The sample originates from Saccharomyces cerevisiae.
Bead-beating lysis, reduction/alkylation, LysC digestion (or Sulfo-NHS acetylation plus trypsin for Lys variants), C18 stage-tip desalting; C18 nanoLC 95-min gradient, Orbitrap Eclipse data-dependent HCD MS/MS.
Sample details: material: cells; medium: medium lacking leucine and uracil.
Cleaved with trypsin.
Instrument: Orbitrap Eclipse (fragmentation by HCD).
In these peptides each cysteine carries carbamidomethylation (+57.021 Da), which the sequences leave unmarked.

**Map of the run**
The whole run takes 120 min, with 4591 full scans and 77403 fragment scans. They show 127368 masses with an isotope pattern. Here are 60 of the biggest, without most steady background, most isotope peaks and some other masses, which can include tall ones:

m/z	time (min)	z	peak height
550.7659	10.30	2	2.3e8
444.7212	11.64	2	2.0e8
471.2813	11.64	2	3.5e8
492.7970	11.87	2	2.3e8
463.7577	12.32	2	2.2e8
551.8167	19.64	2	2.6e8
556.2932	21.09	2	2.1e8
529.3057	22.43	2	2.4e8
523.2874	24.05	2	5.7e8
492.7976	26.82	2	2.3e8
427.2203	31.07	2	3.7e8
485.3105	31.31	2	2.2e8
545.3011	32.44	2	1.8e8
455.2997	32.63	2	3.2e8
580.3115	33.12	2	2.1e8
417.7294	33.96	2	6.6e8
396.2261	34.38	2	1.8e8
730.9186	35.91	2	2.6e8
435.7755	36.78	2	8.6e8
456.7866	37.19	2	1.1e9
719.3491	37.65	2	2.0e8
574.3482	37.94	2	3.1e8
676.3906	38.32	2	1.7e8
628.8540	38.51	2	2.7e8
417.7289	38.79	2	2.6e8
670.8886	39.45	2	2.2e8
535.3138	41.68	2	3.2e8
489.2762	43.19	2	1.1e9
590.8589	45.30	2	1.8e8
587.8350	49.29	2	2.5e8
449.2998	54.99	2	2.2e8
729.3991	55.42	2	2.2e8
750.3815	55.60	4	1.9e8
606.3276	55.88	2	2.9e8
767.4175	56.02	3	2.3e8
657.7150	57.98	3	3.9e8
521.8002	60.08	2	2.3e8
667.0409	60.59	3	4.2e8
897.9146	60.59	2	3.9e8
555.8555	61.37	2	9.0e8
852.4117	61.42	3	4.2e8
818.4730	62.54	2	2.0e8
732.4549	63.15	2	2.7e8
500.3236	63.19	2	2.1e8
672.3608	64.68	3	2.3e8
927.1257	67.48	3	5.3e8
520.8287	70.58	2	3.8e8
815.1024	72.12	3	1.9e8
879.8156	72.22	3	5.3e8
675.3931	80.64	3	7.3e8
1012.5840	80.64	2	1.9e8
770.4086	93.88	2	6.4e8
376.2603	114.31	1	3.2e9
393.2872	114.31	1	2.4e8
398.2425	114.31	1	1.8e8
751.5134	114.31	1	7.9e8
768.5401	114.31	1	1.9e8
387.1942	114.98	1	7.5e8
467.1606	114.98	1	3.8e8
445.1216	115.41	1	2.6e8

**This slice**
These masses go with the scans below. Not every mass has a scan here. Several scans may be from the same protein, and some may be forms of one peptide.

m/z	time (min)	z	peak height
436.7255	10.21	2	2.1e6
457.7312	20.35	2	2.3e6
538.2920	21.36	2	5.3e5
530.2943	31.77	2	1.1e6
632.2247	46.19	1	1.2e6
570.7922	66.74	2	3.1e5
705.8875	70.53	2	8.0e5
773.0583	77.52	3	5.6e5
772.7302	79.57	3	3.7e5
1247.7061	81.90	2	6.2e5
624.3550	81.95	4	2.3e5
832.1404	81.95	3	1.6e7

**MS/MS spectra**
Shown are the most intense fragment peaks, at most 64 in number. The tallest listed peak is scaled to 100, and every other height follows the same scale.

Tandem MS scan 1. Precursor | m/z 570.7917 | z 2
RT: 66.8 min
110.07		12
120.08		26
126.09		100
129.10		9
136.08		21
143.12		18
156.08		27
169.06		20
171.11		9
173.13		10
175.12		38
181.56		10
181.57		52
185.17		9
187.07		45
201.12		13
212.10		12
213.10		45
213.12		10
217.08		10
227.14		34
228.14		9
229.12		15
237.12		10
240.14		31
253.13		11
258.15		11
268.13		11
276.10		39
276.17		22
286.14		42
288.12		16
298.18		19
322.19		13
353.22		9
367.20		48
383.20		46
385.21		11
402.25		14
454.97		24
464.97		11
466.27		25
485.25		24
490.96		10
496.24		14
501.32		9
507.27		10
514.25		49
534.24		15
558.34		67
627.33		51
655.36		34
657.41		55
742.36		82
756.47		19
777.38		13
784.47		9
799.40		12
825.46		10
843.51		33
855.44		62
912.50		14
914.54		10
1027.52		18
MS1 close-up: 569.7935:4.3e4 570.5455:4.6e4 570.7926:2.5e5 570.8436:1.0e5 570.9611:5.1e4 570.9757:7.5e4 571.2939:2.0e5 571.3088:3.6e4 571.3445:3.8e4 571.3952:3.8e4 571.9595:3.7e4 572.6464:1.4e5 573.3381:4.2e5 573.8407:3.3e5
Candidates:
  EGVLDLMK(ac)GH [99%]
Marked peaks: y1 at 156.08 | y2 at 213.10 | y3 at 383.20 | y6 at 742.36 | y7 at 855.44 | b2 at 187.07 | b3 at 286.14 | b5 at 514.25 | b6 at 627.33 | b2-H2O at 169.06 | b3-H2O at 268.13 | b5-H2O at 496.24 | a3 at 258.15 | internal GVLD at 385.21 | H immonium at 110.07 | K(ac)-NH3 immonium at 126.09 | K(ac) immonium at 143.12

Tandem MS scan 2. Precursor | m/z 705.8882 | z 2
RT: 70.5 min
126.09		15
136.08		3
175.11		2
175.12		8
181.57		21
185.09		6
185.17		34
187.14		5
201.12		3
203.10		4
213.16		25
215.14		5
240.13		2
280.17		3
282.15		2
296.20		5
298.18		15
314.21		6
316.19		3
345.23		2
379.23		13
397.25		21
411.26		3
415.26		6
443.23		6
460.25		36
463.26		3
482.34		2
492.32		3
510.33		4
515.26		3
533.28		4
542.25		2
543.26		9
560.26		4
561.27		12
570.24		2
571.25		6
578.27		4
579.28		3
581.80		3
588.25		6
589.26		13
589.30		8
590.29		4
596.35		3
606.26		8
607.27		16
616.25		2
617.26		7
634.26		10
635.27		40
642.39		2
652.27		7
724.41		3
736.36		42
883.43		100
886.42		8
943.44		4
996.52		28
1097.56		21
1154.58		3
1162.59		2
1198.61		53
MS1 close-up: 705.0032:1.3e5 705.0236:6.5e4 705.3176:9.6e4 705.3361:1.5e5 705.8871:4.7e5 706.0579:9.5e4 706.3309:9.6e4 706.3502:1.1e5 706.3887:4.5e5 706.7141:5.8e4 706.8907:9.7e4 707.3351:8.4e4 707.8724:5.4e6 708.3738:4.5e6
Candidates:
  VITTIFFEPSTR [99%]
Marked peaks: y1 at 175.12 | y4 at 460.25 | y5 at 589.30 | y6 at 736.36 | y7 at 883.43 | y8 at 996.52 | y9 at 1097.56 | y10 at 1198.61 | b2 at 213.16 | b3 at 314.21 | b4 at 415.26 | y4-NH3 at 443.23 | b3-H2O at 296.20 | b4-H2O at 397.25 | b5-H2O at 510.33 | a2 at 185.17 | internal TT-CO at 175.11 | internal PS at 185.09 | internal IT-CO at 187.14 | internal TT at 203.10 | internal IT at 215.14 | internal ITT-H2O at 298.18 | internal ITT at 316.19 | internal TTIF at 463.26

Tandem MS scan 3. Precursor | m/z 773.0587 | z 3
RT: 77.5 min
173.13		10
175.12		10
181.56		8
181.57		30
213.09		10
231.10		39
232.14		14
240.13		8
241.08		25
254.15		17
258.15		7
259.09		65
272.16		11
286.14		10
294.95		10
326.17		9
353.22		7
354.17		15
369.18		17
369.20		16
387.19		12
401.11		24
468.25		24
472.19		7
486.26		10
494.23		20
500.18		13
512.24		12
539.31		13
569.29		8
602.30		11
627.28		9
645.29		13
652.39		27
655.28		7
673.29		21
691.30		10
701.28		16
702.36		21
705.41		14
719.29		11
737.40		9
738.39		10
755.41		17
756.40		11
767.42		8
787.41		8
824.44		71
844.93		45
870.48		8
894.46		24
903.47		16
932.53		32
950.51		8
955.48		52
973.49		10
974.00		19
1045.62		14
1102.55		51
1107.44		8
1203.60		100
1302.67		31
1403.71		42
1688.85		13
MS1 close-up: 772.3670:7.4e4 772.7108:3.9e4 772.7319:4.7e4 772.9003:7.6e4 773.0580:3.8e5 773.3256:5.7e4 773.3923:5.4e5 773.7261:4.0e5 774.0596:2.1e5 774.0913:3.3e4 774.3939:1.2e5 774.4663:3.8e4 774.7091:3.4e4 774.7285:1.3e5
Candidates:
  EEIGTVN(deam)GITVTFMGDLK(ac)HGR [90%]
Marked peaks: y1 at 175.12 | y2 at 232.14 | y3 at 369.20 | y4 at 539.31 | y5 at 652.39 | y6 at 767.42 | y7 at 824.44 | y8 at 955.48 | y9 at 1102.55 | y10 at 1203.60 | y10^2+ at 602.30 | y11 at 1302.67 | y12 at 1403.71 | y12^2+ at 702.36 | y14^2+ at 787.41 | y15 at 1688.85 | y15^2+ at 844.93 | y16^2+ at 894.46 | y18^2+ at 973.49 | b2 at 259.09 | b2-H2O at 241.08 | b3-H2O at 354.17 | b5-H2O at 512.24 | a2 at 231.10 | internal GTV-H2O at 240.13 | internal IGT-H2O at 254.15 | internal GTV at 258.15 | internal IGT at 272.16 | internal N(deam)GI at 286.14 | internal N(deam)GIT at 387.19 | y18^2+ iso1 at 974.00

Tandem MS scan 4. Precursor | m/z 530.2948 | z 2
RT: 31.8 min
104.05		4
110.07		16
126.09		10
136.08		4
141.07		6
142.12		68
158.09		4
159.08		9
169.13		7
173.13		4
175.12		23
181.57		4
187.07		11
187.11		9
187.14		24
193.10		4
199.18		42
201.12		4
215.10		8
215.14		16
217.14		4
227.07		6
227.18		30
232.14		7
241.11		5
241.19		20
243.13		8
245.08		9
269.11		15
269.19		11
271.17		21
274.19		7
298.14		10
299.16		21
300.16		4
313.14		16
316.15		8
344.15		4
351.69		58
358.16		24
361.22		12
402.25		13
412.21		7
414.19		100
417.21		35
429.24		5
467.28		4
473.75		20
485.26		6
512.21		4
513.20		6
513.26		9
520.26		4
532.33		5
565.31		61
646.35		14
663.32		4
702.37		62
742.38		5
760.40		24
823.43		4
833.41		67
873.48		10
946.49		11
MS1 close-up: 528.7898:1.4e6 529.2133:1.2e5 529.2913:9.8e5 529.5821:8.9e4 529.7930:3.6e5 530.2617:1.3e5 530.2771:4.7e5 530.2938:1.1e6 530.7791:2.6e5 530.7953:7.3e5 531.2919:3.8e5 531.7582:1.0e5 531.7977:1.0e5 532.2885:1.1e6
Candidates:
  LLMHYQVR [99%]
Marked peaks: y1 at 175.12 | y2 at 274.19 | y3 at 402.25 | y4 at 565.31 | y5 at 702.37 | y5^2+ at 351.69 | y6 at 833.41 | y6^2+ at 417.21 | y7 at 946.49 | y7^2+ at 473.75 | b2 at 227.18 | y1-NH3 at 158.09 | a2 at 199.18 | internal MH-CO at 241.11 | internal MH at 269.11 | M immonium at 104.05 | H immonium at 110.07 | Y immonium at 136.08

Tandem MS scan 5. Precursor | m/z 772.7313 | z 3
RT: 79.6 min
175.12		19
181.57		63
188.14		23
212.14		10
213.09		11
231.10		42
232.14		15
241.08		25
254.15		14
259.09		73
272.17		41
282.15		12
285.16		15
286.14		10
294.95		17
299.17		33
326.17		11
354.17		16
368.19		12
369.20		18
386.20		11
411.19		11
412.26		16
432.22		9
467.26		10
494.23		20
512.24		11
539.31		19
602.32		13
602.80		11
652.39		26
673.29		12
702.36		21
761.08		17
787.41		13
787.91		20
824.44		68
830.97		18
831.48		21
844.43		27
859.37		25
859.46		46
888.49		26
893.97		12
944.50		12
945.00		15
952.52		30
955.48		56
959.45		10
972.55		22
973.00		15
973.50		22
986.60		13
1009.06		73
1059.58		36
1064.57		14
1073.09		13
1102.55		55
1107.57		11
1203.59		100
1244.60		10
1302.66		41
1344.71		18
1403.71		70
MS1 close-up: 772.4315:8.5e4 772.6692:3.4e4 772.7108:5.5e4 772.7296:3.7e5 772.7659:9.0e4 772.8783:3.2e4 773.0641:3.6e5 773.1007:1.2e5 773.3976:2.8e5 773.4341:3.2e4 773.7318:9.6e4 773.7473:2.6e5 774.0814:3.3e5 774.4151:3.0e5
Relative to scan 3, this peptide measures about 0.98 Da lighter. The peaks in common include scan 3's y7, y8, y9, y10, y11, y12, y12^2+ and y14^2+. Moved by the same mass, divided by the ion's charge: scan 3's y15^2+ to 844.43, y16^2+ to 893.97, y18^2+ to 973.00.
Candidates:
  EEIGTVNGITVTFMGDLK(ac)HGR [99%]
Marked peaks: y1 at 175.12 | y2 at 232.14 | y3 at 369.20 | y4 at 539.31 | y5 at 652.39 | y7 at 824.44 | y8 at 955.48 | y9 at 1102.55 | y10 at 1203.59 | y11 at 1302.66 | y12 at 1403.71 | y12^2+ at 702.36 | y14^2+ at 787.41 | y15^2+ at 844.43 | y16^2+ at 893.97 | y18^2+ at 973.00 | b2 at 259.09 | b2-H2O at 241.08 | b3-H2O at 354.17 | b4-H2O at 411.19 | b5-H2O at 512.24 | a2 at 231.10 | internal NGI at 285.16 | internal GDL at 286.14 | internal NGIT at 386.20 | y14^2+ iso1 at 787.91 | y18^2+ iso1 at 973.50

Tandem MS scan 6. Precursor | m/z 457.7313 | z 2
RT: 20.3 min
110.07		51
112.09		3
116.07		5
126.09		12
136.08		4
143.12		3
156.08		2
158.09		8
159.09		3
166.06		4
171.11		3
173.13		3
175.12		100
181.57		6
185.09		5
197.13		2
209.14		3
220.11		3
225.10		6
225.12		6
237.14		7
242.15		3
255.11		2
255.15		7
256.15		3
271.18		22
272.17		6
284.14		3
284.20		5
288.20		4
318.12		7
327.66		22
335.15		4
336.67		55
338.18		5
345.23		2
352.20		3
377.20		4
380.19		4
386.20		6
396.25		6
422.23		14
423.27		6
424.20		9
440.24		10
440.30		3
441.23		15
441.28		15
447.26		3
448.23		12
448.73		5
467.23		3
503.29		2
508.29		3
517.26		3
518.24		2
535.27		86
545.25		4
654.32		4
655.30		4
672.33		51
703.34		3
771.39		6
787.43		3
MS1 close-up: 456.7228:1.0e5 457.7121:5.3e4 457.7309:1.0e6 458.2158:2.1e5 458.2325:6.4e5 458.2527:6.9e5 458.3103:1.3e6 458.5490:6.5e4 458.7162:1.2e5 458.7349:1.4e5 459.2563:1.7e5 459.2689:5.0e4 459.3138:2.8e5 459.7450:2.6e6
Candidates:
  (ac)-TVHSLCR [90%]
Marked peaks: y1 at 175.12 | y2 at 335.15 | y3 at 448.23 | y4 at 535.27 | y5 at 672.33 | y5^2+ at 336.67 | y6 at 771.39 | y6^2+ at 386.20 | b3 at 380.19 | b4 at 467.23 | y1-NH3 at 158.09 | y2-NH3 at 318.12 | y4-H2O at 517.26 | y4-NH3 at 518.24 | y5-H2O at 654.32 | y5-NH3 at 655.30 | y5-H2O^2+ at 327.66 | y6-H2O^2+ at 377.20 | b2-H2O at 225.12 | a1 at 116.07 | a3 at 352.20 | p-H2O^2+ at 448.73 | internal VH-CO at 209.14 | internal HS at 225.10 | internal VH at 237.14 | internal HSL at 338.18 | H immonium at 110.07 | R-NH3 immonium at 112.09

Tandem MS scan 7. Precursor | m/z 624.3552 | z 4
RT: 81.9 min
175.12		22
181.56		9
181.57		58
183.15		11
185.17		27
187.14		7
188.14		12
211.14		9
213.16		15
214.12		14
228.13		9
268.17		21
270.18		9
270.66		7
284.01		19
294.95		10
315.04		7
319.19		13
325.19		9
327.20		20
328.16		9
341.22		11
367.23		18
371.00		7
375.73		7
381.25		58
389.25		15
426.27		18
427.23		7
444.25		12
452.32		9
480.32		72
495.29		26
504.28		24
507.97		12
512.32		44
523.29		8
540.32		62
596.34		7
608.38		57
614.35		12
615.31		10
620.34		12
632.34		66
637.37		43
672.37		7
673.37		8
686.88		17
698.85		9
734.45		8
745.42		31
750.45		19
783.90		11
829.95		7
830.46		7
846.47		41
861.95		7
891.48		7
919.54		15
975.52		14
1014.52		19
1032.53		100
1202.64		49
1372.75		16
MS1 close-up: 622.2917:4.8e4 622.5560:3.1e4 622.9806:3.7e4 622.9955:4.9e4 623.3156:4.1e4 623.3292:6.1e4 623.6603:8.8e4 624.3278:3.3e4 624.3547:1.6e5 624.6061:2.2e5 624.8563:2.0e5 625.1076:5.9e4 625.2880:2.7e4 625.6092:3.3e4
Candidates:
  IVNVNPLVSSVK(ac)K(ac)GETLQDTIR [90%]
Marked peaks: y1 at 175.12 | y3 at 389.25 | y4 at 504.28 | y5 at 632.34 | y6 at 745.42 | y7 at 846.47 | y8 at 975.52 | y9 at 1032.53 | y10 at 1202.64 | y11 at 1372.75 | y11^2+ at 686.88 | b2 at 213.16 | b3 at 327.20 | b4 at 426.27 | b5 at 540.32 | b6 at 637.37 | b7 at 750.45 | y5-NH3 at 615.31 | y9-H2O at 1014.52 | b5-NH3 at 523.29 | b6-NH3 at 620.34 | a2 at 185.17 | a5 at 512.32 | internal PL-CO at 183.15 | internal PL at 211.14 | internal VN at 214.12 | internal K(ac)G at 228.13 | internal VK(ac) at 270.18 | internal NPL at 325.19 | internal NVN at 328.16 | internal K(ac)K(ac) at 341.22 | internal VNVN at 427.23 | internal SSVK(ac) at 444.25

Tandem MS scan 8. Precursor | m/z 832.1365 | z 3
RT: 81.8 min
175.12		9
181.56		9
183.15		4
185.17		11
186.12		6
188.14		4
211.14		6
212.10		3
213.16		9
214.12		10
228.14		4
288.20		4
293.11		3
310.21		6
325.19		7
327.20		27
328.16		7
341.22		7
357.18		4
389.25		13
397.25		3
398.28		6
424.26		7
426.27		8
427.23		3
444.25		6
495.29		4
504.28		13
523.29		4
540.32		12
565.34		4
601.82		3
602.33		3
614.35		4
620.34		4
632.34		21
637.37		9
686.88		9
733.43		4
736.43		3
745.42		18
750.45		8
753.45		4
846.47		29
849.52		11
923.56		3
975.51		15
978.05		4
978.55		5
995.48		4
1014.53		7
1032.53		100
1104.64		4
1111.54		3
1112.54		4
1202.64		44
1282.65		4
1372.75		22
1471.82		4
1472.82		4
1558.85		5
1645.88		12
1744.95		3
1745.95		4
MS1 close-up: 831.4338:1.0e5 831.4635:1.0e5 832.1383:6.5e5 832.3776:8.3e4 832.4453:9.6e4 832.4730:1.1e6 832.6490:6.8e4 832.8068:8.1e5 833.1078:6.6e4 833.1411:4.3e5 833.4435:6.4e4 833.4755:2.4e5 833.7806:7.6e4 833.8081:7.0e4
The same neutral mass as scan 7, in a different charge state and at about the same time. The peaks in common include that scan's y5, y6, y7, y8, y9, y10, y11 and y11^2+.
Candidates:
  IVNVNPLVSSVK(ac)K(ac)GETLQDTIR [90%]
Marked peaks: y1 at 175.12 | y2 at 288.20 | y3 at 389.25 | y4 at 504.28 | y5 at 632.34 | y6 at 745.42 | y7 at 846.47 | y8 at 975.51 | y9 at 1032.53 | y10 at 1202.64 | y10^2+ at 601.82 | y11 at 1372.75 | y11^2+ at 686.88 | y12 at 1471.82 | y13 at 1558.85 | y14 at 1645.88 | y15 at 1744.95 | y17^2+ at 978.05 | b2 at 213.16 | b3 at 327.20 | b4 at 426.27 | b5 at 540.32 | b6 at 637.37 | b7 at 750.45 | b8 at 849.52 | y3-H2O^2+ at 186.12 | y9-H2O at 1014.53 | b5-NH3 at 523.29 | b6-NH3 at 620.34 | b7-NH3 at 733.43 | b11-H2O at 1104.64 | a2 at 185.17 | a4 at 398.28 | internal PL-CO at 183.15 | internal PL at 211.14 | internal NP at 212.10 | internal VN at 214.12 | internal K(ac)G at 228.14 | internal PLV at 310.21 | internal NPL at 325.19 | internal NVN at 328.16 | internal K(ac)K(ac) at 341.22 | internal K(ac)GE at 357.18 | internal PLVS at 397.25 | internal VNPL at 424.26 | internal VNVN at 427.23 | internal SSVK(ac) at 444.25 | y10^2+ iso1 at 602.33 | y17^2+ iso1 at 978.55 | y12 iso1 at 1472.82 | y15 iso1 at 1745.95

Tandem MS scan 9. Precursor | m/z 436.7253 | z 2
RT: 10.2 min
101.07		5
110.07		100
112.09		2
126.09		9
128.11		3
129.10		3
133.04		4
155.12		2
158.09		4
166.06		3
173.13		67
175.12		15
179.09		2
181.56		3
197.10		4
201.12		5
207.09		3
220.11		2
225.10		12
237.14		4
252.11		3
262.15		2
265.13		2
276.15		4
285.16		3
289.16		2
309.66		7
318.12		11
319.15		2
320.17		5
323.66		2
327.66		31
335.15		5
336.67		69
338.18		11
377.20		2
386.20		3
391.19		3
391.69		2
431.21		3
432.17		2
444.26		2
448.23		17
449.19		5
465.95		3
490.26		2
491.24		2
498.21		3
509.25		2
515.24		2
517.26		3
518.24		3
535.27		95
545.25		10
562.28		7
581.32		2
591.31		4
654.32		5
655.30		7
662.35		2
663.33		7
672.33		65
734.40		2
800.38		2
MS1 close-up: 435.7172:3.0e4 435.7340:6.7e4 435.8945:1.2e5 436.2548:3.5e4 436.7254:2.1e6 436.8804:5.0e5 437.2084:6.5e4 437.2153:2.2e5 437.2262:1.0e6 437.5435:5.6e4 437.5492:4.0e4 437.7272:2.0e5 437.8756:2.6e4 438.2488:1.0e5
Compared with scan 6, the neutral mass is about 42.01 Da lighter. Shared peaks include that scan's y1, y2, y3, y4, y5, y5^2+ and y6^2+. Moved by the same mass: scan 6's b3 to 338.18.
Candidates:
  TVHSLCR [99%]
Marked peaks: y1 at 175.12 | y2 at 335.15 | y3 at 448.23 | y4 at 535.27 | y5 at 672.33 | y5^2+ at 336.67 | y6^2+ at 386.20 | b2 at 201.12 | b3 at 338.18 | y1-NH3 at 158.09 | y2-NH3 at 318.12 | y3-NH3 at 431.21 | y4-H2O at 517.26 | y4-NH3 at 518.24 | y5-H2O at 654.32 | y5-NH3 at 655.30 | y5-H2O^2+ at 327.66 | y6-H2O^2+ at 377.20 | b3-H2O at 320.17 | a2 at 173.13 | internal HS-CO at 197.10 | internal HS-H2O at 207.09 | internal HS at 225.10 | internal VH at 237.14 | internal HSLC at 498.21 | H immonium at 110.07 | R-NH3 immonium at 112.09 | C(cam) immonium at 133.04

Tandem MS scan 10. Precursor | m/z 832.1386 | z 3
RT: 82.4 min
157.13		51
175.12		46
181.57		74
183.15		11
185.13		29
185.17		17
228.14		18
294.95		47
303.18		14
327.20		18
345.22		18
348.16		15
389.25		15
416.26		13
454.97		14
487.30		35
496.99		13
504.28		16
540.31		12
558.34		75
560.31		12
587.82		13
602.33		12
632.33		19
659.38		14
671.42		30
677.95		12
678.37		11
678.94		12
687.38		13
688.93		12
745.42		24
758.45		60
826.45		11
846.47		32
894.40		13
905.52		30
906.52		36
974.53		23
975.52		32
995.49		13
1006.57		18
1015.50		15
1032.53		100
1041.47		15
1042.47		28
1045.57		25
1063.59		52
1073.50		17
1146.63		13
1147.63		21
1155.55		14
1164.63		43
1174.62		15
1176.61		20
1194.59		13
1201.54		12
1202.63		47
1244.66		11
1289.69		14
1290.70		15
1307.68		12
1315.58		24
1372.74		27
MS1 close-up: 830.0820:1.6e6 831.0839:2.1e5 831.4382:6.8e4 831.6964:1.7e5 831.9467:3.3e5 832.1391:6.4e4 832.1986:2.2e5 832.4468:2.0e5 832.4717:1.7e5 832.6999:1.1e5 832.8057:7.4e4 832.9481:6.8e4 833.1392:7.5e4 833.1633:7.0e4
Same neutral mass as scan 7, in a different charge state and at about the same time. Shared peaks include scan 7's y4, y5, y6, y7, y8, y9, y10 and y11.
Candidates:
  IVNVNPLVSSVK(ac)K(ac)GETLQDTIR [90%]
Marked peaks: y1 at 175.12 | y3 at 389.25 | y4 at 504.28 | y5 at 632.33 | y6 at 745.42 | y7 at 846.47 | y8 at 975.52 | y9 at 1032.53 | y10 at 1202.63 | y11 at 1372.74 | b3 at 327.20 | b5 at 540.31 | y9-NH3 at 1015.50 | y11-NH3^2+ at 678.37 | b10-NH3 at 1006.57 | a2 at 185.17

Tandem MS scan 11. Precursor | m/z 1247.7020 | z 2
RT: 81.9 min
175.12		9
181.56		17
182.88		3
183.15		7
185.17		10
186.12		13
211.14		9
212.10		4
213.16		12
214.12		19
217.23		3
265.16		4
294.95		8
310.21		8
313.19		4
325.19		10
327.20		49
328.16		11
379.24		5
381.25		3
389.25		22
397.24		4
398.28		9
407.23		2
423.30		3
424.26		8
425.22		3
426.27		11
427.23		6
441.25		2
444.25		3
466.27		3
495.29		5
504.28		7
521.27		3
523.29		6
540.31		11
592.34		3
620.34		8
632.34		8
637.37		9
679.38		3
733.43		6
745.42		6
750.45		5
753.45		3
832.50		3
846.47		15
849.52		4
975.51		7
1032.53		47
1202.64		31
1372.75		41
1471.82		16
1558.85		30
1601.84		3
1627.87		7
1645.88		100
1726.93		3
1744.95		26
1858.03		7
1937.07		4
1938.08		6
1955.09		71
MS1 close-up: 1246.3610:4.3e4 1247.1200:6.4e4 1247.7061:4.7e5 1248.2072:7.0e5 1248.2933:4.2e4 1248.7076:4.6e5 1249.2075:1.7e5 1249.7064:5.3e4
Same neutral mass as scan 8, at another charge and at about the same time. Shared peaks include that scan's y8, y9, y10, y11, y12, y13, y14 and y15.
Candidates:
  IVNVNPLVSSVK(ac)K(ac)GETLQDTIR [90%]
Marked peaks: y1 at 175.12 | y3 at 389.25 | y4 at 504.28 | y5 at 632.34 | y6 at 745.42 | y7 at 846.47 | y8 at 975.51 | y9 at 1032.53 | y10 at 1202.64 | y11 at 1372.75 | y12 at 1471.82 | y13 at 1558.85 | y14 at 1645.88 | y15 at 1744.95 | y16 at 1858.03 | y17 at 1955.09 | b2 at 213.16 | b3 at 327.20 | b4 at 426.27 | b5 at 540.31 | b6 at 637.37 | b7 at 750.45 | b8 at 849.52 | y14-H2O at 1627.87 | y15-H2O at 1726.93 | y17-H2O at 1937.07 | b5-NH3 at 523.29 | b6-NH3 at 620.34 | b7-NH3 at 733.43 | b8-NH3 at 832.50 | a2 at 185.17 | a4 at 398.28 | internal PL-CO at 183.15 | internal VN-CO at 186.12 | internal PL at 211.14 | internal NP at 212.10 | internal VN at 214.12 | internal PLV at 310.21 | internal VNV at 313.19 | internal NPL at 325.19 | internal NVN at 328.16 | internal PLVS at 397.24 | internal VNPL at 424.26 | internal NVNP at 425.22 | internal VNVN at 427.23 | internal SSVK(ac) at 444.25 | y17-H2O iso1 at 1938.08

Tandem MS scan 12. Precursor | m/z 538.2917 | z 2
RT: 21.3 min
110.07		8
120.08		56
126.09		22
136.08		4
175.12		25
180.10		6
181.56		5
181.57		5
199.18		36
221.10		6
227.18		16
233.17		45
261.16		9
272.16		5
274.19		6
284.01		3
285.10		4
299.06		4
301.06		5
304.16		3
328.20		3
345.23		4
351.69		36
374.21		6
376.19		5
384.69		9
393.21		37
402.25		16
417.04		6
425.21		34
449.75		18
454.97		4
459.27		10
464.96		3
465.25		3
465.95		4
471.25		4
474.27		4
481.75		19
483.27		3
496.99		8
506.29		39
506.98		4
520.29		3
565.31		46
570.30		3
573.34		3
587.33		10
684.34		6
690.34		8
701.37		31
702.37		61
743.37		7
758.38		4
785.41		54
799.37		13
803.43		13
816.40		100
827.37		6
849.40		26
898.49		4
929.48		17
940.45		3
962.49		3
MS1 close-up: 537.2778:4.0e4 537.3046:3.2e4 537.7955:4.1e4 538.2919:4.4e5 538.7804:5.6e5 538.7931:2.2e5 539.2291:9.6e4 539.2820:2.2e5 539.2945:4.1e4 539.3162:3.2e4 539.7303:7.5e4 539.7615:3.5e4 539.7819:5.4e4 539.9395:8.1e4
Relative to scan 4, the neutral mass is about 15.99 Da heavier. The peaks in common include scan 4's b2, y1, y2, y3, y4, y5 and y5^2+. Shifted by that mass, divided by the ion's charge: that scan's y6 to 849.40, y6^2+ to 425.21, y7 to 962.49, y7^2+ to 481.75.
Candidates:
  LLM(ox)HYQVR [99%]
Marked peaks: y1 at 175.12 | y2 at 274.19 | y3 at 402.25 | y4 at 565.31 | y5 at 702.37 | y5^2+ at 351.69 | y6 at 849.40 | y6^2+ at 425.21 | y7 at 962.49 | y7^2+ at 481.75 | b2 at 227.18 | b3 at 374.21 | y6-CH4SO at 785.41 | y6-CH4SO^2+ at 393.21 | y7-CH4SO at 898.49 | y7-CH4SO^2+ at 449.75 | a2 at 199.18 | p-CH4SO^2+ at 506.29 | H immonium at 110.07 | Y immonium at 136.08

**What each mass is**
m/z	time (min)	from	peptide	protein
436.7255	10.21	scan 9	TVHSLCR	URA2
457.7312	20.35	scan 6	(ac)-TVHSLCR	URA2
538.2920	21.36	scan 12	LLM(ox)HYQVR	URA2
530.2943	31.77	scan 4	LLMHYQVR	URA2
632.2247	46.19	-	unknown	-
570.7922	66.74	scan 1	EGVLDLMK(ac)GH	URA2
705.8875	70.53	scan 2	VITTIFFEPSTR	URA2
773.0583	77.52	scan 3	EEIGTVN(deam)GITVTFMGDLK(ac)HGR	URA2
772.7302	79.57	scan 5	EEIGTVNGITVTFMGDLK(ac)HGR	URA2
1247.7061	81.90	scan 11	IVNVNPLVSSVK(ac)K(ac)GETLQDTIR	URA2
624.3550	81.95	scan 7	IVNVNPLVSSVK(ac)K(ac)GETLQDTIR	URA2
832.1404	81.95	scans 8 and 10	IVNVNPLVSSVK(ac)K(ac)GETLQDTIR	URA2

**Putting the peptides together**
- Scans 1, 2, 3, 4, 5, 6, 7, 8, 9, 10, 11 and 12: 6 peptides of Multifunctional protein URA2 (URA2, P07259). These scans cover residues 1941-1962, 1978-1999 and 2052-2087 of its 2214 residues.